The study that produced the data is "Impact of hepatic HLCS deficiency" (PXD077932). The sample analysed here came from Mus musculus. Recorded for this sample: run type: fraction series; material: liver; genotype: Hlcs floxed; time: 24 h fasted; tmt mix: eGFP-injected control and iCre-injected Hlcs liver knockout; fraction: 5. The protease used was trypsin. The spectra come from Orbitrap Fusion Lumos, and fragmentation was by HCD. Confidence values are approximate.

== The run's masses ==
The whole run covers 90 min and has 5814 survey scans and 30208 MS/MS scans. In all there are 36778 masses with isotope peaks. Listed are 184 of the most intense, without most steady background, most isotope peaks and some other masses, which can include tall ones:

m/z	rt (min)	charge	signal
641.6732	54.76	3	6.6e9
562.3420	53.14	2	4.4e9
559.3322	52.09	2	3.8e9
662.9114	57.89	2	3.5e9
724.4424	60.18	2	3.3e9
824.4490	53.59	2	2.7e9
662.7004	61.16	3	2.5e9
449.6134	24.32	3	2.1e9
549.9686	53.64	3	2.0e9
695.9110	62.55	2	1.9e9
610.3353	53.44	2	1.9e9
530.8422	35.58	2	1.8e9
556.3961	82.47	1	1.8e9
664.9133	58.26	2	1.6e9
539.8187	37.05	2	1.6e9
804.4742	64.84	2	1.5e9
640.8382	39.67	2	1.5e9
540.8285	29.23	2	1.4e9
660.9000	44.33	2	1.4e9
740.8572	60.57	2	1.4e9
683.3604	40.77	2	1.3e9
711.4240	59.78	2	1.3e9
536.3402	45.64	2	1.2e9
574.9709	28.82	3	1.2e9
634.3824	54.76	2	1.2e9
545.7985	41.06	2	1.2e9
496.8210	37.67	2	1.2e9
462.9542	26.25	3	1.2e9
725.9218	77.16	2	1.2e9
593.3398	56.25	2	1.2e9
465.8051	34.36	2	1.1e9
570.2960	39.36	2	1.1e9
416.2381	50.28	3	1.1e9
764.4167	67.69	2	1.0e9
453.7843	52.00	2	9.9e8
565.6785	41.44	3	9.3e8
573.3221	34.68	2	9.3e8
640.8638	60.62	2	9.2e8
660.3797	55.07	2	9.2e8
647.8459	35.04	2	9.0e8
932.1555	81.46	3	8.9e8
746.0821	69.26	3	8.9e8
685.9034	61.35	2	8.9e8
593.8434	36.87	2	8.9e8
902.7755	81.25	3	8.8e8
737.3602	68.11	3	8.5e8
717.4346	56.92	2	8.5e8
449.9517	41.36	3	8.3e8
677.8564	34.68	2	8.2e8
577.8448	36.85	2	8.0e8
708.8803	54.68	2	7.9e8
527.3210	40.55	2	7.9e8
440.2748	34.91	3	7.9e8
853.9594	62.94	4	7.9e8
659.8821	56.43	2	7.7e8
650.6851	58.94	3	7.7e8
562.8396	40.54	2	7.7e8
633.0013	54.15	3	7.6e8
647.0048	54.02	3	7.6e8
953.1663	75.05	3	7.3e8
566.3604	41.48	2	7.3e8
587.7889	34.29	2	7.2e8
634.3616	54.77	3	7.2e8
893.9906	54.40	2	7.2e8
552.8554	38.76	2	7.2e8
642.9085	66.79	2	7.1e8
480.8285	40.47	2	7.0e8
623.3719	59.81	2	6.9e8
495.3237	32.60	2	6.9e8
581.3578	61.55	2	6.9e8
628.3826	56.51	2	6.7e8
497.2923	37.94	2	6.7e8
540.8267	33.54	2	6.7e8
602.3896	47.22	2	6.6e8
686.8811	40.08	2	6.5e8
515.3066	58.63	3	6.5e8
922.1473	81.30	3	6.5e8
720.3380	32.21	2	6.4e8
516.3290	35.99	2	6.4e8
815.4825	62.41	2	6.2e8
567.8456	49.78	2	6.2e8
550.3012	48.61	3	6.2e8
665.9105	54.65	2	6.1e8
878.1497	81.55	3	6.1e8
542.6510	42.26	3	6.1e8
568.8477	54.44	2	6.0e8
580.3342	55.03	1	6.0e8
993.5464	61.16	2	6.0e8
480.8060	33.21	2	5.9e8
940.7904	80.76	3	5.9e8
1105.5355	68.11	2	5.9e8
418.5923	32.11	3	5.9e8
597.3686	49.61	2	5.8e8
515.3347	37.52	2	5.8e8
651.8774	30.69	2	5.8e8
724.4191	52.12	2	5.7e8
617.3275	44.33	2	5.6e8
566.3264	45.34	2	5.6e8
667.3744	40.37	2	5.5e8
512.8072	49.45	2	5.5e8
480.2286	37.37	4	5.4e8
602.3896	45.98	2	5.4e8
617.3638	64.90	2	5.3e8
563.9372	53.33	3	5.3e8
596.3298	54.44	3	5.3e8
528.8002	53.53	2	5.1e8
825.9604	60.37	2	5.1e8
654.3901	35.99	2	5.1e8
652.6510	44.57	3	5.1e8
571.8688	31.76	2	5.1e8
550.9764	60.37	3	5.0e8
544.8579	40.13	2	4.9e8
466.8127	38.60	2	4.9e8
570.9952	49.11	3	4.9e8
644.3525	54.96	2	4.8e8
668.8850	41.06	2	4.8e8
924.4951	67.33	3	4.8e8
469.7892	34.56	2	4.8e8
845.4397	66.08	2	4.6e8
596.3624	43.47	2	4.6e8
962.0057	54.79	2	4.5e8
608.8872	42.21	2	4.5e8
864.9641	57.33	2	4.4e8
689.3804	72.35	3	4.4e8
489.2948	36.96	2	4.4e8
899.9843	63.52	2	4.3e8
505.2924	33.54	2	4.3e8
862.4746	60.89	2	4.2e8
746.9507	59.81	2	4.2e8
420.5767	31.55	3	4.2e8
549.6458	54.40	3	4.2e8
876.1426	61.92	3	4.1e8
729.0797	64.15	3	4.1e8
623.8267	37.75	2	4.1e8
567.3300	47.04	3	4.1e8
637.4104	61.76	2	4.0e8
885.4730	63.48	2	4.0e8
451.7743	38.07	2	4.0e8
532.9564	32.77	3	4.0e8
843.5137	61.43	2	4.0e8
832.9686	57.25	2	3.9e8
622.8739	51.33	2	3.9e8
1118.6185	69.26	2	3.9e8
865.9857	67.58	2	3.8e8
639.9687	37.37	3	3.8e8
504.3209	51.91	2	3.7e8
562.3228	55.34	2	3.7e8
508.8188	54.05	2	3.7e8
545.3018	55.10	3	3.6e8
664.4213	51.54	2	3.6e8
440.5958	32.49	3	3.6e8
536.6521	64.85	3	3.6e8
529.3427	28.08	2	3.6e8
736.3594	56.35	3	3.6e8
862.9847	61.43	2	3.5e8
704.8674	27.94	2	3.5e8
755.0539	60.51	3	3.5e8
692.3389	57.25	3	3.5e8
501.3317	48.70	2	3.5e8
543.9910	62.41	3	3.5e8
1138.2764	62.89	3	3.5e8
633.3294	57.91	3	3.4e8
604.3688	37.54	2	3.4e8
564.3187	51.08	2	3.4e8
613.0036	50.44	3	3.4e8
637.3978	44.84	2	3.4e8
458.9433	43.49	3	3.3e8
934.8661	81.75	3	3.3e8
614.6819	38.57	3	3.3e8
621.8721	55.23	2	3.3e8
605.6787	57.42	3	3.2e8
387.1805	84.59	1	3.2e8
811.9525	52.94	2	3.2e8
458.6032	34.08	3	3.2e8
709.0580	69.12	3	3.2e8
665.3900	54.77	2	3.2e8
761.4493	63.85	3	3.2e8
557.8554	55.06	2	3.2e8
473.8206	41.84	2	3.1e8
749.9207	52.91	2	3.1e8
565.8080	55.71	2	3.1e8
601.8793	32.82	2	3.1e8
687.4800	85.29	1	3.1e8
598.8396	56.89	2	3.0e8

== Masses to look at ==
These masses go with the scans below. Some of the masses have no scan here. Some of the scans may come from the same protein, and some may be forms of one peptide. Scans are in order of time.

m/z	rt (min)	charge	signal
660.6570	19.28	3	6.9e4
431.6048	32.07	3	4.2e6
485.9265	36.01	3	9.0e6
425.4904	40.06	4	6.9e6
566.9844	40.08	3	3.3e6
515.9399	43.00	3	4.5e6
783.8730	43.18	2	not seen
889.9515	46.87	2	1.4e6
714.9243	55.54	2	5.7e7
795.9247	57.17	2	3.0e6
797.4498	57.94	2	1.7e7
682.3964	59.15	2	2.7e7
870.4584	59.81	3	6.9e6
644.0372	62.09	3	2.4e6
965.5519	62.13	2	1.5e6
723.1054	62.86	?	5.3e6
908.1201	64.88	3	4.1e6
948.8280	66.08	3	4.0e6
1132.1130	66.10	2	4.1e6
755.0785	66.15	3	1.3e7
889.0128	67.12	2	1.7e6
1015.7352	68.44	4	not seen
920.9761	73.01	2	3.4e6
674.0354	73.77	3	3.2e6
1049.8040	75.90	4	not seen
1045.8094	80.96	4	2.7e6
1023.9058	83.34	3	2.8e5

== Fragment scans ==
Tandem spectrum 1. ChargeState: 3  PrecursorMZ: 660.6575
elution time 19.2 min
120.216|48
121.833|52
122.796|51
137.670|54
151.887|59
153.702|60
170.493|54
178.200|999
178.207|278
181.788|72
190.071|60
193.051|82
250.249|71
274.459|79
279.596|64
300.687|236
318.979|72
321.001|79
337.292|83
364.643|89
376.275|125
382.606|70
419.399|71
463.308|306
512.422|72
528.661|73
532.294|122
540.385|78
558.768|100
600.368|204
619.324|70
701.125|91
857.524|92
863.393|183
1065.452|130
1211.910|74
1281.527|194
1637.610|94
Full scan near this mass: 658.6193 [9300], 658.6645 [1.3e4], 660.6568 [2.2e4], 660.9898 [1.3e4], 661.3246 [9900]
What each peak is:
m/z 376.275: y1
m/z 463.308: y2
m/z 600.368: y3
m/z 300.687: y3²⁺
m/z 532.294: b3
m/z 619.324: b4
m/z 863.393: b6
m/z 1065.452: b8
m/z 1281.527: b10
Likeliest peptide: [TMT6plex]-SSQSEN[Deamidated]SDSEVHSK[TMT6plex]
Confidence: confident
From: Filaggrin-2 (FLG2, Q5D862, Homo sapiens), a common contaminant

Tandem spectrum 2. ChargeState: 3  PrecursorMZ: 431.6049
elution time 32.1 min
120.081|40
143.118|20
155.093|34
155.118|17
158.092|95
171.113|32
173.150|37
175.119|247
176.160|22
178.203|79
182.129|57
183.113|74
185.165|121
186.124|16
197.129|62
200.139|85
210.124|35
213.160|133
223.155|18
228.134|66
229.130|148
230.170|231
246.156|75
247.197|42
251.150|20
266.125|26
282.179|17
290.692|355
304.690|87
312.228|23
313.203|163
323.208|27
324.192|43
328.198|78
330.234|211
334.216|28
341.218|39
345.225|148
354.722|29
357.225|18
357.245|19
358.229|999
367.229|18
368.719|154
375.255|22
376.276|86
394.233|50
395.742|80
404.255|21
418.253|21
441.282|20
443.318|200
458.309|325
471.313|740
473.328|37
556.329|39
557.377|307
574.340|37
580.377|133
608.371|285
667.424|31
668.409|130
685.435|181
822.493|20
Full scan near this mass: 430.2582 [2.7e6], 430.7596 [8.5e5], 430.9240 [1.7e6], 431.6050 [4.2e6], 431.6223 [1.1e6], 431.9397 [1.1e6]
What each peak is:
m/z 175.119: y1
m/z 246.156: y2
m/z 345.225: y3
m/z 458.309: y4
m/z 557.377: y5
m/z 685.435: y6
m/z 822.493: y7
m/z 358.229: b1
m/z 471.313: b2
m/z 608.371: b3
m/z 304.690: b3²⁺
m/z 368.719: b4²⁺
m/z 418.253: b5²⁺
m/z 158.092: y1-NH3
m/z 229.130: y2-NH3
m/z 328.198: y3-NH3
m/z 441.282: y4-NH3
m/z 668.409: y6-NH3
m/z 330.234: a1
m/z 443.318: a2
m/z 580.377: a3
m/z 143.118: internal-VA-CO
m/z 171.113: internal-VA
m/z 185.165: internal-VI-CO
m/z 200.139: internal-QV-CO
m/z 213.160: internal-VI
m/z 223.155: internal-LH-CO
m/z 228.134: internal-QV
m/z 251.150: internal-LH
m/z 266.125: internal-HQ
m/z 312.228: internal-VIV
m/z 341.218: internal-QVI
m/z 230.170: cleaved tag
Likeliest peptide: [TMT6plex]-QLHQVIVAR
Confidence: confident
From: Calpain-2 catalytic subunit (Capn2, O08529)

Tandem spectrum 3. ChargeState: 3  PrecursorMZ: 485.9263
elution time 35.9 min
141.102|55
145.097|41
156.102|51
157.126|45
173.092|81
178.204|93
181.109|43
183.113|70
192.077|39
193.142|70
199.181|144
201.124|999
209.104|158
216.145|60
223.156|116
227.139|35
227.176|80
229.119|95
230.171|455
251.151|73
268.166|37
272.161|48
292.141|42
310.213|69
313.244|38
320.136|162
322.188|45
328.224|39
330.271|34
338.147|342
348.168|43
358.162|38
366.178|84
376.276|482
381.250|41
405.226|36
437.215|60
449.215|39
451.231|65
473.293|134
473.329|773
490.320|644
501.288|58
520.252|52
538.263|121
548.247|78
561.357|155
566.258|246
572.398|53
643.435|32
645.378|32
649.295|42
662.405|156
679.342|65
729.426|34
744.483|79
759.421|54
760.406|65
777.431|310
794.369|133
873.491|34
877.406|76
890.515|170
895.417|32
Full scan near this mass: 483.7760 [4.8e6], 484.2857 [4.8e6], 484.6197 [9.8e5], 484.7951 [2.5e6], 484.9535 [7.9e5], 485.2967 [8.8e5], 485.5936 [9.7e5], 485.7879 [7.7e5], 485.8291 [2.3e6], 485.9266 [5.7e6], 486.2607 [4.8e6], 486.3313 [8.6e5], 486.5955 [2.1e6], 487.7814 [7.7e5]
What each peak is:
m/z 376.276: y1
m/z 490.320: y2
m/z 561.357: y3
m/z 662.405: y4
m/z 777.431: y5
m/z 890.515: y6
m/z 229.119: b2
m/z 358.162: b3
m/z 566.258: b5
m/z 679.342: b6
m/z 794.369: b7
m/z 895.417: b8
m/z 473.293: y2-NH3
m/z 645.378: y4-NH3
m/z 759.421: y5-H2O
m/z 760.406: y5-NH3
m/z 873.491: y6-NH3
m/z 548.247: b5-H2O
m/z 877.406: b8-H2O
m/z 201.124: a2
m/z 538.263: a5
m/z 145.097: internal-TA-CO
m/z 173.092: internal-TA
m/z 181.109: internal-AH-CO
m/z 209.104: internal-AH
m/z 223.156: internal-HI-CO
m/z 251.151: internal-HI
m/z 320.136: internal-EAH-H2O
m/z 322.188: internal-AHI
m/z 338.147: internal-EAH
m/z 366.178: internal-HID
m/z 437.215: internal-AHID
m/z 451.231: internal-LEAH
m/z 230.171: cleaved tag
Likeliest peptide: DLEAHIDTANK[TMT6plex]
Confidence: confident
From: Myosin-9 (Myh9, Q8VDD5)

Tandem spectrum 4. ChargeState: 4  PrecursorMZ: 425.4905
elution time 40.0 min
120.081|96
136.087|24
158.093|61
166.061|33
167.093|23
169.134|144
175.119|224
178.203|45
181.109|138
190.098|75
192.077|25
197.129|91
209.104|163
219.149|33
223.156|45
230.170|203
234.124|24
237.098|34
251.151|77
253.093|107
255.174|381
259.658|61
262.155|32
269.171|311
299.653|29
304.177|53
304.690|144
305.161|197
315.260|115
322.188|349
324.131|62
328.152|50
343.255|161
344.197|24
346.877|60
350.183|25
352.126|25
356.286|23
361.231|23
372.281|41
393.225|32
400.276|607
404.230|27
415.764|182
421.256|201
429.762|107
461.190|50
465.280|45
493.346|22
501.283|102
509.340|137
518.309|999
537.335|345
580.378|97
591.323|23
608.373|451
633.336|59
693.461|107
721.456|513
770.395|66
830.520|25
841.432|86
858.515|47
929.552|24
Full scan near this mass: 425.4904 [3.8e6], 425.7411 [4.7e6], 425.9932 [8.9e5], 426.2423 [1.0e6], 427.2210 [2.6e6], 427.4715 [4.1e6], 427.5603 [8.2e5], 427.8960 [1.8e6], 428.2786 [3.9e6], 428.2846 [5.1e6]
What each peak is:
m/z 175.119: y1
m/z 322.188: y2
m/z 421.256: y3
m/z 518.309: y4
m/z 259.658: y4²⁺
m/z 633.336: y5
m/z 770.395: y6
m/z 841.432: y7
m/z 343.255: b1
m/z 400.276: b2
m/z 537.335: b3
m/z 269.171: b3²⁺
m/z 608.373: b4
m/z 304.690: b4²⁺
m/z 721.456: b5
m/z 361.231: b5²⁺
m/z 858.515: b6
m/z 429.762: b6²⁺
m/z 929.552: b7
m/z 465.280: b7²⁺
m/z 591.323: b9²⁺
m/z 158.093: y1-NH3
m/z 304.177: y2-H2O
m/z 305.161: y2-NH3
m/z 404.230: y3-NH3
m/z 501.283: y4-NH3
m/z 315.260: a1
m/z 372.281: a2
m/z 509.340: a3
m/z 580.378: a4
m/z 693.461: a5
m/z 830.520: a6
m/z 169.134: internal-PV-CO
m/z 181.109: internal-HA-CO
m/z 197.129: internal-PV
m/z 209.104: internal-HA
m/z 223.156: internal-LH-CO
m/z 251.151: internal-LH
m/z 253.093: internal-HD
m/z 324.131: internal-AHD
m/z 344.197: internal-PVF
m/z 393.225: internal-ALHA
m/z 461.190: internal-HAHD
m/z 120.081: imm. F
m/z 230.170: cleaved tag
Likeliest peptide: [TMT6plex]-IGHALHAHDPVFR
Confidence: confident
From: Phytanoyl-CoA dioxygenase domain-containing protein 1 (Phyhd1, Q9DB26)

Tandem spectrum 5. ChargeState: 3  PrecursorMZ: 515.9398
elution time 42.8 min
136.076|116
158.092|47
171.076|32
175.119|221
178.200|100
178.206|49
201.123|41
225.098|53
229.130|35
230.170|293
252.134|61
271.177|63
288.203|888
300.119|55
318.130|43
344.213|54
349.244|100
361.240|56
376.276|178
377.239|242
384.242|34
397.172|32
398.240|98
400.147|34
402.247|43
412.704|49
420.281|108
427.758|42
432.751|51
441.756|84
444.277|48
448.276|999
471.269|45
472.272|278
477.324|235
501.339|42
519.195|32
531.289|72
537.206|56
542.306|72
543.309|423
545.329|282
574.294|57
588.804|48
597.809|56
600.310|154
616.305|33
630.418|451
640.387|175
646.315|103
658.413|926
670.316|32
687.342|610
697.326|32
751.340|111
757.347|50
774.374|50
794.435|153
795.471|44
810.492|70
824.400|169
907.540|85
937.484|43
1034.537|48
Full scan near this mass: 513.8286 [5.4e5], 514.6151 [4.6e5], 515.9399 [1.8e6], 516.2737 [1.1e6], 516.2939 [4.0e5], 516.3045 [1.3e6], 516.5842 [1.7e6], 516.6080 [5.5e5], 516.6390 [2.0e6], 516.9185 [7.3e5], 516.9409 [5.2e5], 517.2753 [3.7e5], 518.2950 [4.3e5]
What each peak is:
m/z 175.119: y1
m/z 288.203: y2
m/z 751.340: y6
m/z 377.239: b1
m/z 448.276: b2
m/z 545.329: b3
m/z 658.413: b4
m/z 795.471: b5
m/z 398.240: b5²⁺
m/z 441.756: b6²⁺
m/z 158.092: y1-NH3
m/z 271.177: y2-NH3
m/z 600.310: y5-CH4SO
m/z 687.342: y6-CH4SO
m/z 824.400: y7-CH4SO
m/z 937.484: y8-CH4SO
m/z 1034.537: y9-CH4SO
m/z 432.751: b6-H2O²⁺
m/z 349.244: a1
m/z 420.281: a2
m/z 630.418: a4
m/z 225.098: internal-HS
m/z 230.170: cleaved tag
Likeliest peptide: [TMT6plex]-FAPLHSM[Oxidation]NDLR
Confidence: confident
From: Ubiquinone biosynthesis O-methyltransferase, mitochondrial (Coq3, Q8BMS4)
Probable co-eluting peptide: [TMT6plex]-NQAPPGLYTK[TMT6plex] (3+, m/z 516.30): y1 376.276, b2 472.272, y2 477.324, b3 543.309, y3 640.387, b6 794.435, y5 810.492, y6 907.540

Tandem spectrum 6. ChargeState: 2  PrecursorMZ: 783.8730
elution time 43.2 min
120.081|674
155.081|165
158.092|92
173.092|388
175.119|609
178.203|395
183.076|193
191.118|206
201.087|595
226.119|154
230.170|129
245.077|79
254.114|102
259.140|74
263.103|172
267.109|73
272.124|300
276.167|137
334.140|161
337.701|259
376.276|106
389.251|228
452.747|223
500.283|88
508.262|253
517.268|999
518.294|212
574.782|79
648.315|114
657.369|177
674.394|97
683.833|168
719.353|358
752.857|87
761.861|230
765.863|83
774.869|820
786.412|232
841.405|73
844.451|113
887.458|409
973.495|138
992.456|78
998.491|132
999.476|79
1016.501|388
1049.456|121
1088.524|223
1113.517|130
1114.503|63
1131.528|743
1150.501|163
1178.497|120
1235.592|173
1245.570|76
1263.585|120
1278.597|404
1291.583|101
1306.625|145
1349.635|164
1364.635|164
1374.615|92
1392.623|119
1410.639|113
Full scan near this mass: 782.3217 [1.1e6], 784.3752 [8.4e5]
What each peak is:
m/z 175.119: y1
m/z 276.167: y2
m/z 389.251: y3
m/z 518.294: y4
m/z 674.394: y5
m/z 452.747: y7²⁺
m/z 517.268: y8²⁺
m/z 574.782: y9²⁺
m/z 648.315: y10²⁺
m/z 683.833: y11²⁺
m/z 719.353: y12²⁺
m/z 201.087: b2
m/z 272.124: b3
m/z 1049.456: b9
m/z 1178.497: b10
m/z 1291.583: b11
m/z 1392.623: b12
m/z 158.092: y1-NH3
m/z 259.140: y2-NH3
m/z 500.283: y4-H2O
m/z 657.369: y5-NH3
m/z 786.412: y6-NH3
m/z 887.458: y7-NH3
m/z 1016.501: y8-NH3
m/z 508.262: y8-H2O²⁺
m/z 1131.528: y9-NH3
m/z 1278.597: y10-NH3
m/z 1349.635: y11-NH3
m/z 183.076: b2-H2O
m/z 254.114: b3-H2O
m/z 1374.615: b12-H2O
m/z 173.092: a2
m/z 1150.501: a10
m/z 1263.585: a11
m/z 1364.635: a12
m/z 774.869: p-H2O²⁺
m/z 245.077: internal-DE
m/z 263.103: internal-FD
m/z 334.140: internal-AFD
m/z 120.081: imm. F
Likeliest peptide: EAAFDETERELTR
Confidence: confident
From: Antiviral innate immune response receptor RIG-I (Rigi, Q6Q899)

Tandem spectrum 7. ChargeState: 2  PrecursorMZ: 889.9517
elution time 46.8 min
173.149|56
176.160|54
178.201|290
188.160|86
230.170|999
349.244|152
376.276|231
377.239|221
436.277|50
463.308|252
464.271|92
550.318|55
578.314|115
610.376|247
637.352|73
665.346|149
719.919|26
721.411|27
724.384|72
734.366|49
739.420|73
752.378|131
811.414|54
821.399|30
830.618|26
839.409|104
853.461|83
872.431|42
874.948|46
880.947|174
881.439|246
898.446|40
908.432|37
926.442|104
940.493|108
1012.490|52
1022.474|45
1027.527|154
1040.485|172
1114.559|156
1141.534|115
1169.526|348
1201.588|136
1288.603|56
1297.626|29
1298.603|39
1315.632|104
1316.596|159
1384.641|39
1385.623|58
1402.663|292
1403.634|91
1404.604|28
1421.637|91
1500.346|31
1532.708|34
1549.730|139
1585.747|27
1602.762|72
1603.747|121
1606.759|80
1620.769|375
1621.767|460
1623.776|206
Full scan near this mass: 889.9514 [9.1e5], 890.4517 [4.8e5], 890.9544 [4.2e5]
What each peak is:
m/z 376.276: y1
m/z 463.308: y2
m/z 610.376: y3
m/z 739.420: y4
m/z 853.461: y5
m/z 940.493: y6
m/z 1027.527: y7
m/z 1114.559: y8
m/z 1201.588: y9
m/z 1315.632: y10
m/z 1402.663: y11
m/z 377.239: b1
m/z 464.271: b2
m/z 578.314: b3
m/z 665.346: b4
m/z 752.378: b5
m/z 839.409: b6
m/z 926.442: b7
m/z 1040.485: b8
m/z 1169.526: b9
m/z 1316.596: b10
m/z 1403.634: b11
m/z 721.411: y4-H2O
m/z 1297.626: y10-H2O
m/z 734.366: b5-H2O
m/z 821.399: b6-H2O
m/z 908.432: b7-H2O
m/z 1022.474: b8-H2O
m/z 1385.623: b11-H2O
m/z 349.244: a1
m/z 436.277: a2
m/z 550.318: a3
m/z 637.352: a4
m/z 724.384: a5
m/z 811.414: a6
m/z 898.446: a7
m/z 1012.490: a8
m/z 1141.534: a9
m/z 1288.603: a10
m/z 880.947: p-H2O²⁺
m/z 881.439: p-NH3²⁺
m/z 230.170: cleaved tag
Likeliest peptide: [TMT6plex]-FSNSSSSNEFSK[TMT6plex]
Confidence: confident
From: Filaggrin-2 (FLG2, Q5D862, Homo sapiens), a common contaminant

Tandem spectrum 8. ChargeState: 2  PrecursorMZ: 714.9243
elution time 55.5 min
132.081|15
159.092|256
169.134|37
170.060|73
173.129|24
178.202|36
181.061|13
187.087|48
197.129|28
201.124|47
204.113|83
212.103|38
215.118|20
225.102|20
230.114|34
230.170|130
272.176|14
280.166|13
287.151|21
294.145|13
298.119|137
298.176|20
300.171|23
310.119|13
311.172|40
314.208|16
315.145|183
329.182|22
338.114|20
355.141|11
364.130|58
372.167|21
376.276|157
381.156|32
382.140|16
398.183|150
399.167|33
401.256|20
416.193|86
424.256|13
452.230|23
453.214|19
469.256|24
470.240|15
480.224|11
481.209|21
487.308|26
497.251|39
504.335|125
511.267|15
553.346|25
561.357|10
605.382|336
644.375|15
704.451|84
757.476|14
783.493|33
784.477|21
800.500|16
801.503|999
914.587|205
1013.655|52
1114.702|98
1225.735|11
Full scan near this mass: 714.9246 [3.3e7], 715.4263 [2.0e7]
What each peak is:
m/z 376.276: y1
m/z 504.335: y2
m/z 605.382: y3
m/z 704.451: y4
m/z 801.503: y5
m/z 401.256: y5²⁺
m/z 914.587: y6
m/z 1013.655: y7
m/z 1114.702: y8
m/z 315.145: b2
m/z 416.193: b3
m/z 487.308: y2-NH3
m/z 783.493: y5-H2O
m/z 784.477: y5-NH3
m/z 1225.735: y9-NH3
m/z 298.119: b2-NH3
m/z 398.183: b3-H2O
m/z 399.167: b3-NH3
m/z 497.251: b4-H2O
m/z 287.151: a2
m/z 169.134: internal-PV-CO
m/z 173.129: internal-TV-CO
m/z 197.129: internal-PV
m/z 201.124: internal-TV
m/z 212.103: internal-QT-H2O
m/z 230.114: internal-QT
m/z 280.166: internal-PVT-H2O
m/z 298.176: internal-PVT
m/z 311.172: internal-QTV-H2O
m/z 314.208: internal-TVL
m/z 329.182: internal-QTV
m/z 159.092: imm. W
m/z 230.170: cleaved tag
Likeliest peptide: WQTVLPVTQK[TMT6plex]
Confidence: confident
From: Tetratricopeptide repeat protein 38 (Ttc38, A3KMP2)

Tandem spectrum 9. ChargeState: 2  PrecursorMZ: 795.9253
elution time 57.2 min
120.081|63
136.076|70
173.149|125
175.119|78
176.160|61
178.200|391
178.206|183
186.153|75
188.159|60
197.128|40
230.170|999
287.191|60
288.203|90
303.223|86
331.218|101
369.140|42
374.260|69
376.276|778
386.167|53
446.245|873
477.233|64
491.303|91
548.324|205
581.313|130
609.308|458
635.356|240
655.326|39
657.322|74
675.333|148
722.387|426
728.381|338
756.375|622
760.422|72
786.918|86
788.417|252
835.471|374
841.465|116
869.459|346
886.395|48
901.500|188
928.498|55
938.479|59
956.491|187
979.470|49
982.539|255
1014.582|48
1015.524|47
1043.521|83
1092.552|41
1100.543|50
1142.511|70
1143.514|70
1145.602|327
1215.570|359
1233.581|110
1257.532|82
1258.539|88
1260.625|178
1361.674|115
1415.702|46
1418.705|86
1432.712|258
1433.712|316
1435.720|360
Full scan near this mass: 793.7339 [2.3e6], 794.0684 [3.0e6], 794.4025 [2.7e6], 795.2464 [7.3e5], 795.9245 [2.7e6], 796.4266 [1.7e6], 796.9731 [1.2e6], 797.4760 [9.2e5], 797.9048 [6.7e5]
What each peak is:
m/z 376.276: y1
m/z 491.303: y2
m/z 548.324: y3
m/z 635.356: y4
m/z 722.387: y5
m/z 835.471: y6
m/z 982.539: y7
m/z 1145.602: y8
m/z 1260.625: y9
m/z 331.218: b1
m/z 446.245: b2
m/z 609.308: b3
m/z 756.375: b4
m/z 869.459: b5
m/z 956.491: b6
m/z 1043.521: b7
m/z 1100.543: b8
m/z 1215.570: b9
m/z 938.479: b6-H2O
m/z 303.223: a1
m/z 581.313: a3
m/z 728.381: a4
m/z 841.465: a5
m/z 928.498: a6
m/z 1015.524: a7
m/z 786.918: p-H2O²⁺
m/z 120.081: imm. F
m/z 136.076: imm. Y
m/z 230.170: cleaved tag
Likeliest peptide: [TMT6plex]-TDYFLSSGDK[TMT6plex]
Confidence: confident
From: Phytanoyl-CoA dioxygenase domain-containing protein 1 (Phyhd1, Q9DB26)

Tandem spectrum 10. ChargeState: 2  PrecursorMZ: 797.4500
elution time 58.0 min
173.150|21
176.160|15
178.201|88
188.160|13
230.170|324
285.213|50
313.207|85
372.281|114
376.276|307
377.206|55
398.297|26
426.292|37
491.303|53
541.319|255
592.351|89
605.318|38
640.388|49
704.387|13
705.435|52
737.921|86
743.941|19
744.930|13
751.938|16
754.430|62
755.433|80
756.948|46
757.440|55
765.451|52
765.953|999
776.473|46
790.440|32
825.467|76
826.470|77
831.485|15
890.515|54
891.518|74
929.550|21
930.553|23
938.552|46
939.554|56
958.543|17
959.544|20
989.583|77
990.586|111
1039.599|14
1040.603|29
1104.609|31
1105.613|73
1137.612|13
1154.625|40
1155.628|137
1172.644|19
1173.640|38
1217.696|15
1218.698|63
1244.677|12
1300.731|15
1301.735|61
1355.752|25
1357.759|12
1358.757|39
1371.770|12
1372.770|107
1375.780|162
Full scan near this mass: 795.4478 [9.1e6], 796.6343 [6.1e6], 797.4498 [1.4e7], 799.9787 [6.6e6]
What each peak is:
m/z 376.276: y1
m/z 491.303: y2
m/z 592.351: y3
m/z 705.435: y4
m/z 776.473: y5
m/z 890.515: y6
m/z 989.583: y7
m/z 1104.609: y8
m/z 1217.696: y9
m/z 377.206: b1
m/z 605.318: b3
m/z 704.387: b4
m/z 426.292: b2-CH4SO
m/z 541.319: b3-CH4SO
m/z 640.388: b4-CH4SO
m/z 754.430: b5-CH4SO
m/z 825.467: b6-CH4SO
m/z 938.552: b7-CH4SO
m/z 1039.599: b8-CH4SO
m/z 1154.625: b9-CH4SO
m/z 765.451: p-CH4SO²⁺
m/z 230.170: cleaved tag
m/z 826.470: b6-CH4SO+i
Likeliest peptide: [TMT6plex]-M[Oxidation]IDVNALTDK[TMT6plex]
Confidence: confident
From: Xaa-Pro aminopeptidase 1 (Xpnpep1, Q6P1B1)

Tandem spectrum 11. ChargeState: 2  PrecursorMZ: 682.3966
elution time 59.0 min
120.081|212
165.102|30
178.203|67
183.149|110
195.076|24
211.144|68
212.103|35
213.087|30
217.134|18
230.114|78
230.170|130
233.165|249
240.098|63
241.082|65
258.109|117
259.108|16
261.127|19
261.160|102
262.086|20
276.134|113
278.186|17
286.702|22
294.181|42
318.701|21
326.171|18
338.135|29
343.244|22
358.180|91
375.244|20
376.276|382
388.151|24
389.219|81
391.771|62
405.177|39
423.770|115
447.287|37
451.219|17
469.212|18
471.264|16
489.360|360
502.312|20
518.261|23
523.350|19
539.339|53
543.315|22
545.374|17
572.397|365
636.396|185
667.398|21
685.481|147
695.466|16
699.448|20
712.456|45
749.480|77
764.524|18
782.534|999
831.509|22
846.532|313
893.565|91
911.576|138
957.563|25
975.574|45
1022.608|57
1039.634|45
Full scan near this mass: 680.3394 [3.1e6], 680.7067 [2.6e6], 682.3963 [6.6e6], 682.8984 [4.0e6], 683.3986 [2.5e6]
What each peak is:
m/z 376.276: y1
m/z 489.360: y2
m/z 636.396: y3
m/z 749.480: y4
m/z 375.244: y4²⁺
m/z 846.532: y5
m/z 423.770: y5²⁺
m/z 975.574: y6
m/z 261.160: b2
m/z 389.219: b3
m/z 518.261: b4
m/z 572.397: y3-CH4SO
m/z 685.481: y4-CH4SO
m/z 343.244: y4-CH4SO²⁺
m/z 782.534: y5-CH4SO
m/z 391.771: y5-CH4SO²⁺
m/z 911.576: y6-CH4SO
m/z 957.563: y6-H2O
m/z 1039.634: y7-CH4SO
m/z 543.315: y7-H2O²⁺
m/z 233.165: a2
m/z 358.180: internal-PLM[Oxidation]
m/z 405.177: internal-FQE
m/z 471.264: internal-PLM[Oxidation]L
m/z 120.081: imm. F
m/z 230.170: cleaved tag
Likeliest peptide: LFQEPLM[Oxidation]LK[TMT6plex]
Confidence: confident
From: Procathepsin L (Ctsl, P06797)

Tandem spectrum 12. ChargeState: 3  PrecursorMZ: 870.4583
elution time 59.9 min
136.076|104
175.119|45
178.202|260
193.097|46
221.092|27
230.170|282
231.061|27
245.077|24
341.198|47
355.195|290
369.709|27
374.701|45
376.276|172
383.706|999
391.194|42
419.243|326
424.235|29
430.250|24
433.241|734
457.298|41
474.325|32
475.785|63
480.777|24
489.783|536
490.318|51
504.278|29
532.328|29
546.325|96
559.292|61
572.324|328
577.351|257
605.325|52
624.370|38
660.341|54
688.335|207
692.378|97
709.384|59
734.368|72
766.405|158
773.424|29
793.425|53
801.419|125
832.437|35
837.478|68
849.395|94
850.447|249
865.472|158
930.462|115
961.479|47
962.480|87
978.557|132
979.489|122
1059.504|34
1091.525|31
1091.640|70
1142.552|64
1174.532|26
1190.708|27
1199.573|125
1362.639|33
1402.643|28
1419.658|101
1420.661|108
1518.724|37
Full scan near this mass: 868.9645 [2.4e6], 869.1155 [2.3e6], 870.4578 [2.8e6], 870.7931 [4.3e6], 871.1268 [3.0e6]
What each peak is:
m/z 376.276: y1
m/z 490.318: y2
m/z 577.351: y3
m/z 692.378: y4
m/z 793.425: y5
m/z 850.447: y6
m/z 979.489: y7
m/z 1142.552: y8
m/z 1199.573: y9
m/z 1362.639: y10
m/z 1419.658: y11
m/z 1518.724: y12
m/z 457.298: b2
m/z 572.324: b3
m/z 709.384: b4
m/z 355.195: b4²⁺
m/z 766.405: b5
m/z 383.706: b5²⁺
m/z 865.472: b6
m/z 433.241: b6²⁺
m/z 978.557: b7
m/z 489.783: b7²⁺
m/z 1091.640: b8
m/z 546.325: b8²⁺
m/z 1190.708: b9
m/z 624.370: b10²⁺
m/z 832.437: y6-H2O
m/z 961.479: y7-H2O
m/z 1402.643: y11-NH3
m/z 374.701: b5-H2O²⁺
m/z 424.235: b6-H2O²⁺
m/z 480.777: b7-H2O²⁺
m/z 837.478: a6
m/z 193.097: internal-GY-CO
m/z 221.092: internal-GY
m/z 136.076: imm. Y
m/z 230.170: cleaved tag
m/z 1420.661: y11+i
Likeliest peptide: [TMT6plex]-NLDHGVLLVGYGYEGTDSNK[TMT6plex]
Confidence: confident
From: Procathepsin L (Ctsl, P06797)

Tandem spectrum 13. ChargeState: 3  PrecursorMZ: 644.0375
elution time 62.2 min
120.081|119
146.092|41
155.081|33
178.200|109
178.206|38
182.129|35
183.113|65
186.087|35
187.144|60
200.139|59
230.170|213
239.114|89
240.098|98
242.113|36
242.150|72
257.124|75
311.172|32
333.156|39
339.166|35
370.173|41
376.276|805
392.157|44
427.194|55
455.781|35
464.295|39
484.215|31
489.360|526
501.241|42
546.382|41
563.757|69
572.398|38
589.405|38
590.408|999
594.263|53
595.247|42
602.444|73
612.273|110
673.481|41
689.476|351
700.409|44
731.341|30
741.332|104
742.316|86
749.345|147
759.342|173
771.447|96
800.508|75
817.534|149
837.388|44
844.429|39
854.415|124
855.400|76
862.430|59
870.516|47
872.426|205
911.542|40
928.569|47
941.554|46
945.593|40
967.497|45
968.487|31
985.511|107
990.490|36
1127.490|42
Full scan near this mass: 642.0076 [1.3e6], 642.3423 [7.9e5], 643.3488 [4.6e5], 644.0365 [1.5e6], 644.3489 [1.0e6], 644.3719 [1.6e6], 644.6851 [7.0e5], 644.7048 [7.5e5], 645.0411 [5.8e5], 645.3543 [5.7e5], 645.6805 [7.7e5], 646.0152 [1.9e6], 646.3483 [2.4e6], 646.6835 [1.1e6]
What each peak is:
m/z 376.276: y1
m/z 489.360: y2
m/z 590.408: y3
m/z 689.476: y4
m/z 817.534: y5
m/z 945.593: y6
m/z 155.081: b2
m/z 242.113: b3
m/z 427.194: b5
m/z 484.215: b6
m/z 612.273: b7
m/z 759.342: b8
m/z 872.426: b9
m/z 985.511: b10
m/z 572.398: y3-H2O
m/z 800.508: y5-NH3
m/z 928.569: y6-NH3
m/z 464.295: y6-H2O²⁺
m/z 594.263: b7-H2O
m/z 595.247: b7-NH3
m/z 741.332: b8-H2O
m/z 742.316: b8-NH3
m/z 854.415: b9-H2O
m/z 855.400: b9-NH3
m/z 967.497: b10-H2O
m/z 968.487: b10-NH3
m/z 844.429: a9
m/z 186.087: internal-GQ
m/z 242.150: internal-IQ
m/z 257.124: internal-QQ
m/z 333.156: internal-GQF
m/z 370.173: internal-PSGQ
m/z 120.081: imm. F
m/z 230.170: cleaved tag
Likeliest peptide: GPSGQGQFLIQQVTLK[TMT6plex]
Confidence: confident
From: Mannosyl-oligosaccharide glucosidase (Mogs, Q80UM7)

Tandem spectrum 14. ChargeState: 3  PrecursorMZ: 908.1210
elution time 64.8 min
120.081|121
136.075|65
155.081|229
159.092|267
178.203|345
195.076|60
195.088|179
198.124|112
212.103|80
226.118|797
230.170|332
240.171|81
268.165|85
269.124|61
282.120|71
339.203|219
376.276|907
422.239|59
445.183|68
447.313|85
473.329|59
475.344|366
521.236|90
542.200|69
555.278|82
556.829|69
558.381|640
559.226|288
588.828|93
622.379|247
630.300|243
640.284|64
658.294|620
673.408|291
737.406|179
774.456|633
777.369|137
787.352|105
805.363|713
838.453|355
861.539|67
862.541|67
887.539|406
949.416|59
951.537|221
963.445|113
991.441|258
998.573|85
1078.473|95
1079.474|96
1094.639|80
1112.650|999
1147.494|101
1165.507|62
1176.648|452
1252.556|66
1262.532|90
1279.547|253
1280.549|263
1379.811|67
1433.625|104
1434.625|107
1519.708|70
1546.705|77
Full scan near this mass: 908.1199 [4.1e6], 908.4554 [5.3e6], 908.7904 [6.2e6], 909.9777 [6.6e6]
What each peak is:
m/z 376.276: y1
m/z 475.344: y2
m/z 622.379: y3
m/z 737.406: y4
m/z 838.453: y5
m/z 951.537: y6
m/z 1176.648: y8
m/z 588.828: y8²⁺
m/z 195.088: b2
m/z 282.120: b3
m/z 445.183: b4
m/z 559.226: b5
m/z 658.294: b6
m/z 805.363: b7
m/z 991.441: b8
m/z 1078.473: b9
m/z 1165.507: b10
m/z 1279.547: b11
m/z 640.284: b11²⁺
m/z 1433.625: b13
m/z 1546.705: b14
m/z 558.381: y3-CH4SO
m/z 673.408: y4-CH4SO
m/z 774.456: y5-CH4SO
m/z 887.539: y6-CH4SO
m/z 1112.650: y8-CH4SO
m/z 556.829: y8-CH4SO²⁺
m/z 1379.811: y11-CH4SO
m/z 542.200: b5-NH3
m/z 787.352: b7-H2O
m/z 1147.494: b10-H2O
m/z 1262.532: b11-NH3
m/z 630.300: a6
m/z 777.369: a7
m/z 963.445: a8
m/z 155.081: internal-PG
m/z 198.124: internal-PQ-CO
m/z 212.103: internal-NP
m/z 226.118: internal-PQ
m/z 268.165: internal-PGL
m/z 269.124: internal-NPG
m/z 339.203: internal-LPQ
m/z 555.278: internal-PQLTD
m/z 120.081: imm. F
m/z 136.075: imm. Y
m/z 159.092: imm. W
m/z 230.170: cleaved tag
m/z 1079.474: b9+i
m/z 1280.549: b11+i
m/z 1434.625: b13+i
Likeliest peptide: HGSYNVFWSSNPGLPQLTDM[Oxidation]VK[TMT6plex]
Confidence: confident
From: Mannosyl-oligosaccharide glucosidase (Mogs, Q80UM7)

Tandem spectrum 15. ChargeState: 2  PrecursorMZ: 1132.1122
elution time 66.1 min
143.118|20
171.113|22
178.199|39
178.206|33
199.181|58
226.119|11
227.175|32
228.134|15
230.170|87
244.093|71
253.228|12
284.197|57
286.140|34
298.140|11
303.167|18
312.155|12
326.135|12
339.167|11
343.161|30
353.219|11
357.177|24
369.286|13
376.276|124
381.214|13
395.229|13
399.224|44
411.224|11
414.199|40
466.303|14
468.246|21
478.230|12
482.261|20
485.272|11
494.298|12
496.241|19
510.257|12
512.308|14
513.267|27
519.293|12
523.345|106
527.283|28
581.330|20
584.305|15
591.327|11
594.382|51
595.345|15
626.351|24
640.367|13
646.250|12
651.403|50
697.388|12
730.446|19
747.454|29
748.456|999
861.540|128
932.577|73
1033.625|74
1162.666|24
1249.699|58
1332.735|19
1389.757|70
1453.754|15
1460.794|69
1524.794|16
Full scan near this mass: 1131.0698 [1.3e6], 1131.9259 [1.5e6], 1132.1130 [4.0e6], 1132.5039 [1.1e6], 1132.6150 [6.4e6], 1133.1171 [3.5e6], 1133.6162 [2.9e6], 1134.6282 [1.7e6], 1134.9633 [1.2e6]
What each peak is:
m/z 376.276: y1
m/z 523.345: y2
m/z 594.382: y3
m/z 651.403: y4
m/z 748.456: y5
m/z 861.540: y6
m/z 932.577: y7
m/z 1033.625: y8
m/z 1162.666: y9
m/z 1249.699: y10
m/z 1453.754: y12
m/z 1524.794: y13
m/z 227.175: b2
m/z 284.197: b3
m/z 512.308: b5
m/z 640.367: b6
m/z 1332.735: y11-CH4SO
m/z 1389.757: y12-CH4SO
m/z 1460.794: y13-CH4SO
m/z 494.298: b5-H2O
m/z 199.181: a2
m/z 143.118: internal-IG-CO
m/z 171.113: internal-IG
m/z 226.119: internal-PGA
m/z 228.134: internal-QV
m/z 244.093: internal-DQ
m/z 286.140: internal-GLD
m/z 343.161: internal-DQV
m/z 357.177: internal-LDQ
m/z 399.224: internal-IGLD
m/z 414.199: internal-GLDQ
m/z 230.170: cleaved tag
Likeliest peptide: IIGLDQVAGM[Oxidation]SETALPGAFK[TMT6plex]
Confidence: probable
From: Myosin-9 (Myh9, Q8VDD5)

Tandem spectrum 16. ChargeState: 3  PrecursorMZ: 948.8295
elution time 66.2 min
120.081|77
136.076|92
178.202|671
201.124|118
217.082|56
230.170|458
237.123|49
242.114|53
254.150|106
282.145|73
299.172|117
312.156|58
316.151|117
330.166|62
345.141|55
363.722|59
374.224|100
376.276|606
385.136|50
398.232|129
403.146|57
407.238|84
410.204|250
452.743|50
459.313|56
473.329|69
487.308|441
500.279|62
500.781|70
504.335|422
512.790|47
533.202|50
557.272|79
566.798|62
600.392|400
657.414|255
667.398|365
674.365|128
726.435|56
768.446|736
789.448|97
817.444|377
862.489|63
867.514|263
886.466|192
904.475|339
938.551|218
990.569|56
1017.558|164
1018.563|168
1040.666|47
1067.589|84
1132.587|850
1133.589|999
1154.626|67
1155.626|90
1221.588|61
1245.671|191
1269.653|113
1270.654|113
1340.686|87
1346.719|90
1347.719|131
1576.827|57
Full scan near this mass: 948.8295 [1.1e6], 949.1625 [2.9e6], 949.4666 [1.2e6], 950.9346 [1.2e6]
What each peak is:
m/z 376.276: y1
m/z 504.335: y2
m/z 667.398: y3
m/z 768.446: y4
m/z 867.514: y5
m/z 938.551: y6
m/z 1067.589: y7
m/z 1154.626: y8
m/z 1269.653: y9
m/z 1340.686: y10
m/z 374.224: b2
m/z 487.308: b3
m/z 600.392: b4
m/z 657.414: b5
m/z 817.444: b6
m/z 904.475: b7
m/z 1017.558: b8
m/z 1132.587: b9
m/z 1245.671: b10
m/z 1346.719: b11
m/z 886.466: b7-H2O
m/z 459.313: a3
m/z 789.448: a6
m/z 201.124: internal-SL
m/z 217.082: internal-SE
m/z 312.156: internal-DIT-H2O
m/z 316.151: internal-SID
m/z 330.166: internal-DIT
m/z 345.141: internal-SAAD
m/z 403.146: internal-ADSE
m/z 136.076: imm. Y
m/z 230.170: cleaved tag
m/z 1018.563: b8+i
m/z 1133.589: b9+i
m/z 1155.626: y8+i
m/z 1270.654: y9+i
m/z 1347.719: b11+i
Likeliest peptide: [TMT6plex]-GSLLGC[Carbamidomethyl]SIDITSAADSEAVTYQK[TMT6plex]
Confidence: confident
From: Calpain-2 catalytic subunit (Capn2, O08529)

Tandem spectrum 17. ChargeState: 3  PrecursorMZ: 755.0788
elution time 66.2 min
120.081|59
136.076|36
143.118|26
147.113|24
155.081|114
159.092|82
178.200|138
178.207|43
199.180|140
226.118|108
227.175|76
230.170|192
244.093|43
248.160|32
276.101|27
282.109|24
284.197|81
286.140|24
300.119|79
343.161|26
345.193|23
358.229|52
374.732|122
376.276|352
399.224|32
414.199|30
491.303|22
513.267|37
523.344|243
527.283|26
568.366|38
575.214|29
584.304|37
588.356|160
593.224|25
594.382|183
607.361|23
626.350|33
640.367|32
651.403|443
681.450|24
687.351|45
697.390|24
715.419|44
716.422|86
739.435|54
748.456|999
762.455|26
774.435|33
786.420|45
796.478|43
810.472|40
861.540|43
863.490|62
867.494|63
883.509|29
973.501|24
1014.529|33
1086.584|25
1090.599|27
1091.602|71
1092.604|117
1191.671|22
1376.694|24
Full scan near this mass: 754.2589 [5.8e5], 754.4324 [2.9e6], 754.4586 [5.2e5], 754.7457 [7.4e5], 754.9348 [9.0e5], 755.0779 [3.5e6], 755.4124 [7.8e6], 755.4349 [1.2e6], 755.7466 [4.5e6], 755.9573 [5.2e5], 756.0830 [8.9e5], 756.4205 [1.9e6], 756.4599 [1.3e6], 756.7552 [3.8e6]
The same neutral mass as scan 15, in a different charge state and at about the same time. Recurring here: scan 15's b3, b6, y1, y2, y3, y4, y5 and y6.
What each peak is:
m/z 376.276: y1
m/z 523.344: y2
m/z 594.382: y3
m/z 651.403: y4
m/z 748.456: y5
m/z 374.732: y5²⁺
m/z 861.540: y6
m/z 227.175: b2
m/z 284.197: b3
m/z 640.367: b6
m/z 739.435: b7
m/z 810.472: b8
m/z 867.494: b9
m/z 1014.529: b10
m/z 199.180: a2
m/z 155.081: internal-PG
m/z 226.118: internal-PGA
m/z 244.093: internal-DQ
m/z 276.101: internal-AGM[Oxidation]
m/z 286.140: internal-GLD
m/z 343.161: internal-DQV
m/z 399.224: internal-IGLD
m/z 414.199: internal-GLDQ
m/z 120.081: imm. F
m/z 230.170: cleaved tag
Likeliest peptide: IIGLDQVAGM[Oxidation]SETALPGAFK[TMT6plex]
Confidence: confident
From: Myosin-9 (Myh9, Q8VDD5)

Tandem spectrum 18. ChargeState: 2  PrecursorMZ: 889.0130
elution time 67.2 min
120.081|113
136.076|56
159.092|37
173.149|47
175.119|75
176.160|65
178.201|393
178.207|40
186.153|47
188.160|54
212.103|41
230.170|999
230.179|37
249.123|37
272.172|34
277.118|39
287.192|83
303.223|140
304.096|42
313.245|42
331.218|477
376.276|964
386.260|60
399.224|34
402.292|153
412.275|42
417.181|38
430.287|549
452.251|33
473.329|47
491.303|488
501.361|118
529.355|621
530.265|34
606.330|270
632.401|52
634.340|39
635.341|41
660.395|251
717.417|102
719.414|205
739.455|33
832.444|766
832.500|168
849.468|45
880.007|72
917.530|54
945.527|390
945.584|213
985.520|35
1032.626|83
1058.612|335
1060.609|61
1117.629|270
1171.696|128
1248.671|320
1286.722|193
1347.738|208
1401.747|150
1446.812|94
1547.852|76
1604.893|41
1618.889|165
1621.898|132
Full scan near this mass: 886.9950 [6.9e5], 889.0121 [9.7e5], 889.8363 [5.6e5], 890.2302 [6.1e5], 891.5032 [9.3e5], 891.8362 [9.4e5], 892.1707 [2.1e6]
What each peak is:
m/z 376.276: y1
m/z 491.303: y2
m/z 606.330: y3
m/z 719.414: y4
m/z 832.500: y5
m/z 945.584: y6
m/z 1060.609: y7
m/z 1117.629: y8
m/z 1248.671: y9
m/z 1347.738: y10
m/z 1446.812: y11
m/z 331.218: b1
m/z 430.287: b2
m/z 529.355: b3
m/z 660.395: b4
m/z 717.417: b5
m/z 832.444: b6
m/z 945.527: b7
m/z 1058.612: b8
m/z 1171.696: b9
m/z 1286.722: b10
m/z 1401.747: b11
m/z 412.275: b2-H2O
m/z 303.223: a1
m/z 402.292: a2
m/z 501.361: a3
m/z 632.401: a4
m/z 917.530: a7
m/z 880.007: p-H2O²⁺
m/z 304.096: internal-MGD
m/z 399.224: internal-GDLL
m/z 417.181: internal-MGDL
m/z 230.170: cleaved tag
Likeliest peptide: [TMT6plex]-TVVMGDLLIDDK[TMT6plex]
Confidence: confident
From: 5'(3')-deoxyribonucleotidase, cytosolic type (Nt5c, Q9JM14)

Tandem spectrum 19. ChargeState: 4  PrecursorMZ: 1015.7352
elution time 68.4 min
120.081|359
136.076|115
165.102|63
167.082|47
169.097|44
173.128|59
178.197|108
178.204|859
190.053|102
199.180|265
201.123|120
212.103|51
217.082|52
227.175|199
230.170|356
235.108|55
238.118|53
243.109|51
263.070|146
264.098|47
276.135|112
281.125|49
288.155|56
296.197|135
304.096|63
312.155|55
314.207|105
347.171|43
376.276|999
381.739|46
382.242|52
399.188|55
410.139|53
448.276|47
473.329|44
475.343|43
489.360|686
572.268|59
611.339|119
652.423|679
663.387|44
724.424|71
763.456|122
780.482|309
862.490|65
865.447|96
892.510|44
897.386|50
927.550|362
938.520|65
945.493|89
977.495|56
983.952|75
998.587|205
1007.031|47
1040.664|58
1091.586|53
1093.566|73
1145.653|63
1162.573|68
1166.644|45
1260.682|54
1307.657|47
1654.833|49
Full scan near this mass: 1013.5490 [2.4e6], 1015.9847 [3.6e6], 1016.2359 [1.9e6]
What each peak is:
m/z 376.276: y1
m/z 489.360: y2
m/z 652.423: y3
m/z 780.482: y4
m/z 927.550: y5
m/z 998.587: y6
m/z 1145.653: y7
m/z 1260.682: y8
m/z 227.175: b2
m/z 314.207: b3
m/z 763.456: y4-NH3
m/z 296.197: b3-H2O
m/z 199.180: a2
m/z 173.128: internal-IS-CO
m/z 201.123: internal-IS
m/z 217.082: internal-SE
m/z 243.109: internal-QN
m/z 263.070: internal-M[Oxidation]D
m/z 276.135: internal-FQ
m/z 288.155: internal-SLS
m/z 347.171: internal-AFQ
m/z 410.139: internal-M[Oxidation]DF
m/z 120.081: imm. F
m/z 136.076: imm. Y
m/z 230.170: cleaved tag
Likeliest peptide: LISLSEQNLVDC[Carbamidomethyl]SHAQGNQGC[Carbamidomethyl]NGGLM[Oxidation]DFAFQYIK[TMT6plex]
Confidence: probable
From: Procathepsin L (Ctsl, P06797)

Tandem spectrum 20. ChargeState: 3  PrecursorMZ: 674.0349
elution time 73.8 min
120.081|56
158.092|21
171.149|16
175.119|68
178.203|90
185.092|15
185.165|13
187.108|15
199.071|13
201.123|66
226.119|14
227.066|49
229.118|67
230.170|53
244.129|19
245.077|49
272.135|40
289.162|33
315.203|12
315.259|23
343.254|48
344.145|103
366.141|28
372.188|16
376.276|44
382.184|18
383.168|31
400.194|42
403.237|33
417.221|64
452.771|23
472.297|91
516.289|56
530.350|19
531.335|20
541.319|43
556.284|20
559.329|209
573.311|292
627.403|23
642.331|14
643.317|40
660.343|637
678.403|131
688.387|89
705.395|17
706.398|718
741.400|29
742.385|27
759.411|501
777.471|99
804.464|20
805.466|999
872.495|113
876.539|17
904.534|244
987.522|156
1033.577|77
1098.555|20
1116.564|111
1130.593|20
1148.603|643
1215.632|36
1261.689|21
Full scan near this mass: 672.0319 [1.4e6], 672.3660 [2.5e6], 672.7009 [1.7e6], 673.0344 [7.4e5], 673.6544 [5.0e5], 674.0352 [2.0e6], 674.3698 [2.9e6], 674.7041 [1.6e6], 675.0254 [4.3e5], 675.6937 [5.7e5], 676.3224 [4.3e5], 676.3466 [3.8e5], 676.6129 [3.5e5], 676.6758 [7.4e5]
What each peak is:
m/z 175.119: y1
m/z 289.162: y2
m/z 417.221: y3
m/z 516.289: y4
m/z 573.311: y5
m/z 660.343: y6
m/z 759.411: y7
m/z 872.495: y8
m/z 987.522: y9
m/z 1116.564: y10
m/z 1215.632: y11
m/z 343.254: b1
m/z 472.297: b2
m/z 559.329: b3
m/z 706.398: b4
m/z 805.466: b5
m/z 904.534: b6
m/z 1033.577: b7
m/z 1148.603: b8
m/z 1261.689: b9
m/z 158.092: y1-NH3
m/z 272.135: y2-NH3
m/z 400.194: y3-NH3
m/z 556.284: y5-NH3
m/z 642.331: y6-H2O
m/z 643.317: y6-NH3
m/z 741.400: y7-H2O
m/z 742.385: y7-NH3
m/z 1098.555: y10-H2O
m/z 541.319: b3-H2O
m/z 688.387: b4-H2O
m/z 1130.593: b8-H2O
m/z 315.259: a1
m/z 531.335: a3
m/z 678.403: a4
m/z 777.471: a5
m/z 876.539: a6
m/z 187.108: internal-VS
m/z 201.123: internal-VE-CO
m/z 226.119: internal-VSG-H2O
m/z 227.066: internal-ED-H2O
m/z 229.118: internal-VE
m/z 244.129: internal-VSG
m/z 245.077: internal-ED
m/z 344.145: internal-VED
m/z 372.188: internal-SGVQ
m/z 120.081: imm. F
m/z 230.170: cleaved tag
Likeliest peptide: [TMT6plex]-IESFVVEDIVSGVQNR
Confidence: confident
From: Antiviral innate immune response receptor RIG-I (Rigi, Q6Q899)

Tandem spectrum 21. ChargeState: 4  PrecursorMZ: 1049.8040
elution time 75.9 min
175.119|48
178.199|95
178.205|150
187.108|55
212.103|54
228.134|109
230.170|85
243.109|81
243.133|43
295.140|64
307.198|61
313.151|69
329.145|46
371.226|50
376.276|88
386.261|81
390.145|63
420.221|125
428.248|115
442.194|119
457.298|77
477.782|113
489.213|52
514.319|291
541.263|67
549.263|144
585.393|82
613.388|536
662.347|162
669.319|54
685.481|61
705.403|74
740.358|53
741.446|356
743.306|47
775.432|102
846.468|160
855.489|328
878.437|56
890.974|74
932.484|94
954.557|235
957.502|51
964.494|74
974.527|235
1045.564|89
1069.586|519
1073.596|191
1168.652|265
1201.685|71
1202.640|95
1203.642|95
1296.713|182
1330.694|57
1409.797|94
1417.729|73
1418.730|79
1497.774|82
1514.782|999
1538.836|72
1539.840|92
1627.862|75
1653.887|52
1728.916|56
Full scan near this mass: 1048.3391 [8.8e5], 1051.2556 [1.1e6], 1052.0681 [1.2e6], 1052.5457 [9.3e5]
What each peak is:
m/z 175.119: y1
m/z 420.221: y4
m/z 549.263: y5
m/z 662.347: y6
m/z 775.432: y7
m/z 846.468: y8
m/z 974.527: y9
m/z 1073.596: y10
m/z 1202.640: y11
m/z 1330.694: y12
m/z 1417.729: y13
m/z 1514.782: y14
m/z 1627.862: y15
m/z 1728.916: y16
m/z 386.261: b2
m/z 457.298: b3
m/z 514.319: b4
m/z 613.388: b5
m/z 741.446: b6
m/z 855.489: b7
m/z 954.557: b8
m/z 1069.586: b9
m/z 1168.652: b10
m/z 1296.713: b11
m/z 1409.797: b12
m/z 1538.836: b13
m/z 957.502: y9-NH3
m/z 585.393: a5
m/z 228.134: internal-VQ
m/z 243.109: internal-QN
m/z 243.133: internal-LE
m/z 295.140: internal-PSQ-H2O
m/z 313.151: internal-PSQ
m/z 329.145: internal-NVD
m/z 390.145: internal-NQM[Oxidation]
m/z 442.194: internal-PSQE
m/z 489.213: internal-NQM[Oxidation]V
m/z 541.263: internal-PSQEV
m/z 669.319: internal-PSQEVQ
m/z 230.170: cleaved tag
m/z 1203.642: y11+i
m/z 1418.730: y13+i
m/z 1539.840: b13+i
Likeliest peptide: [TMT6plex]-GVAGVQNVDVQLENQM[Oxidation]VLVQTTLPSQEVQALLESTGR
Confidence: confident
From: Copper chaperone for superoxide dismutase (Ccs, Q9WU84)

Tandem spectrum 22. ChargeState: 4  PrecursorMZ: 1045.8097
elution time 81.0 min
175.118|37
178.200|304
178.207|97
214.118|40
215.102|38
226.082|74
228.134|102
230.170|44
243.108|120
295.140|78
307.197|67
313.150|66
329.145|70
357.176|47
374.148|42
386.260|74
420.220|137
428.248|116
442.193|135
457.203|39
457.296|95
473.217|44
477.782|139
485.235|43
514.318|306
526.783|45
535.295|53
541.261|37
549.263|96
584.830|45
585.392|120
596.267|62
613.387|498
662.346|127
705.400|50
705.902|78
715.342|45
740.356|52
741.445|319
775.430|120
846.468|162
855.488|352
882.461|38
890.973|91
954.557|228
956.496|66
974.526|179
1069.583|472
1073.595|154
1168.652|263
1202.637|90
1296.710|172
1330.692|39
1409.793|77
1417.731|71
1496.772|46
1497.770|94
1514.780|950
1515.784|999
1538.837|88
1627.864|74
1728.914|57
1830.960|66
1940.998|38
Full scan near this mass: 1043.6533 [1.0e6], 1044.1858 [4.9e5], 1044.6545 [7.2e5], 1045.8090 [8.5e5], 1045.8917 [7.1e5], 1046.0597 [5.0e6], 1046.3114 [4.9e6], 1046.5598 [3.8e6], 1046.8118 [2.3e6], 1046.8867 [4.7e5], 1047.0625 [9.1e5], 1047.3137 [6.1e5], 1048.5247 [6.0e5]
Relative to scan 21, the neutral mass is about 15.98 Da lighter. Recurring here: scan 21's y9, y10, y11, y12, y13, y14, y15 and y16.
What each peak is:
m/z 175.118: y1
m/z 420.220: y4
m/z 549.263: y5
m/z 662.346: y6
m/z 775.430: y7
m/z 846.468: y8
m/z 974.526: y9
m/z 1073.595: y10
m/z 1202.637: y11
m/z 1330.692: y12
m/z 1417.731: y13
m/z 1514.780: y14
m/z 1627.864: y15
m/z 1728.914: y16
m/z 386.260: b2
m/z 457.296: b3
m/z 514.318: b4
m/z 613.387: b5
m/z 741.445: b6
m/z 855.488: b7
m/z 954.557: b8
m/z 1069.583: b9
m/z 1168.652: b10
m/z 1296.710: b11
m/z 1409.793: b12
m/z 1538.837: b13
m/z 1496.772: y14-H2O
m/z 1940.998: y18-NH3
m/z 585.392: a5
m/z 214.118: internal-NV
m/z 215.102: internal-VD
m/z 228.134: internal-VQ
m/z 243.108: internal-QN
m/z 295.140: internal-PSQ-H2O
m/z 313.150: internal-PSQ
m/z 329.145: internal-NVD
m/z 357.176: internal-LEN
m/z 374.148: internal-NQM
m/z 442.193: internal-PSQE
m/z 457.203: internal-QNVD
m/z 473.217: internal-NQMV
m/z 485.235: internal-QLEN
m/z 541.261: internal-PSQEV
m/z 230.170: cleaved tag
m/z 1515.784: y14+i
Likeliest peptide: [TMT6plex]-GVAGVQNVDVQLENQMVLVQTTLPSQEVQALLESTGR
Confidence: confident
From: Copper chaperone for superoxide dismutase (Ccs, Q9WU84)

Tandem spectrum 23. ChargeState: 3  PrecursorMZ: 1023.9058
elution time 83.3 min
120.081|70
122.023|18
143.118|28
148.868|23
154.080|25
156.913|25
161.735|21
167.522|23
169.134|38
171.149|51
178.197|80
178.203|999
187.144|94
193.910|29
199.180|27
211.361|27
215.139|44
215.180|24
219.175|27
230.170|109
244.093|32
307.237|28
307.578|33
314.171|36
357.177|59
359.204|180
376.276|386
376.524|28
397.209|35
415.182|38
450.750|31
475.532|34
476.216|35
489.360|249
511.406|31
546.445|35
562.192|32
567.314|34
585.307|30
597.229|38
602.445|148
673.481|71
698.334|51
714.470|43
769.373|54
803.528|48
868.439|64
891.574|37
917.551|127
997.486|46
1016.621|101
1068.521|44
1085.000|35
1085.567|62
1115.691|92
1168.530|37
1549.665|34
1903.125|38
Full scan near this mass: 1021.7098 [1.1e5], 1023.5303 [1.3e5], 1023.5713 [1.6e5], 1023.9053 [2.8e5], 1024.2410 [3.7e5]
What each peak is: no ion series assigned
Likeliest peptide: unassigned

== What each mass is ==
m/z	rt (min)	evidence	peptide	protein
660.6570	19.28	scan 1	[TMT6plex]-SSQSEN[Deamidated]SDSEVHSK[TMT6plex]	FLG2 of Homo sapiens, a contaminant
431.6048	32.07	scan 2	[TMT6plex]-QLHQVIVAR	Capn2
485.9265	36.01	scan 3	DLEAHIDTANK[TMT6plex]	Myh9
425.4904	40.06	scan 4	[TMT6plex]-IGHALHAHDPVFR	Phyhd1
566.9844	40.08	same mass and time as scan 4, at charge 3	[TMT6plex]-IGHALHAHDPVFR	Phyhd1
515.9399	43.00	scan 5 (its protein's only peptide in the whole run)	[TMT6plex]-FAPLHSM[Oxidation]NDLR	Coq3 (rests on one peptide)
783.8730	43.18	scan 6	EAAFDETERELTR	Rigi
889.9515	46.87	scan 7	[TMT6plex]-FSNSSSSNEFSK[TMT6plex]	FLG2 of Homo sapiens, a contaminant
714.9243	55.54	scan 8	WQTVLPVTQK[TMT6plex]	Ttc38
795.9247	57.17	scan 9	[TMT6plex]-TDYFLSSGDK[TMT6plex]	Phyhd1
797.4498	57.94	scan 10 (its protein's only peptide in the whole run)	[TMT6plex]-M[Oxidation]IDVNALTDK[TMT6plex]	Xpnpep1 (rests on one peptide)
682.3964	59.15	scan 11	LFQEPLM[Oxidation]LK[TMT6plex]	Ctsl
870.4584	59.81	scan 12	[TMT6plex]-NLDHGVLLVGYGYEGTDSNK[TMT6plex]	Ctsl
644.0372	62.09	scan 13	GPSGQGQFLIQQVTLK[TMT6plex]	Mogs
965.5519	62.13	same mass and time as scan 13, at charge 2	GPSGQGQFLIQQVTLK[TMT6plex]	Mogs
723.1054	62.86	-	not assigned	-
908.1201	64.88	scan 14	HGSYNVFWSSNPGLPQLTDM[Oxidation]VK[TMT6plex]	Mogs
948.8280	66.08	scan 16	[TMT6plex]-GSLLGC[Carbamidomethyl]SIDITSAADSEAVTYQK[TMT6plex]	Capn2
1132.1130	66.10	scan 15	IIGLDQVAGM[Oxidation]SETALPGAFK[TMT6plex]	Myh9
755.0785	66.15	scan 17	IIGLDQVAGM[Oxidation]SETALPGAFK[TMT6plex]	Myh9
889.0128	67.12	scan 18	[TMT6plex]-TVVMGDLLIDDK[TMT6plex]	Nt5c
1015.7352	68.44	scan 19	LISLSEQNLVDC[Carbamidomethyl]SHAQGNQGC[Carbamidomethyl]NGGLM[Oxidation]DFAFQYIK[TMT6plex]	Ctsl
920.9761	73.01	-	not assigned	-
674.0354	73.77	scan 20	[TMT6plex]-IESFVVEDIVSGVQNR	Rigi
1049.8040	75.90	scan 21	[TMT6plex]-GVAGVQNVDVQLENQM[Oxidation]VLVQTTLPSQEVQALLESTGR	Ccs
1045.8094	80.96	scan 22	[TMT6plex]-GVAGVQNVDVQLENQMVLVQTTLPSQEVQALLESTGR	Ccs
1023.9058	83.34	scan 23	not assigned	-

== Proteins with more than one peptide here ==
- Scans 1 and 7: 2 peptides of Filaggrin-2 (FLG2, Q5D862, Homo sapiens), a common contaminant. These scans cover residues 404-415 and 1270-1283 of its 2391 residues.
- Scans 2 and 16: 2 peptides of Calpain-2 catalytic subunit (Capn2, O08529). These scans cover residues 235-257 and 641-649 of its 700 residues.
- Scans 3, 15 and 17: 2 peptides of Myosin-9 (Myh9, Q8VDD5). These scans cover residues 618-637 and 1621-1631 of its 1960 residues.
- Scans 4 and 9: 2 peptides of Phytanoyl-CoA dioxygenase domain-containing protein 1 (Phyhd1, Q9DB26). These scans cover residues 67-76 and 103-115 of its 291 residues.
- Scans 6 and 20: 2 peptides of Antiviral innate immune response receptor RIG-I (Rigi, Q6Q899). These scans cover residues 577-589 and 890-905 of its 926 residues.
- Scans 11, 12 and 19: 3 peptides of Procathepsin L (Ctsl, P06797). These scans cover residues 105-113, 158-191 and 273-292 of its 334 residues.
- Scans 13 and 14: 2 peptides of Mannosyl-oligosaccharide glucosidase (Mogs, Q80UM7). These scans cover residues 256-277 and 309-324 of its 834 residues.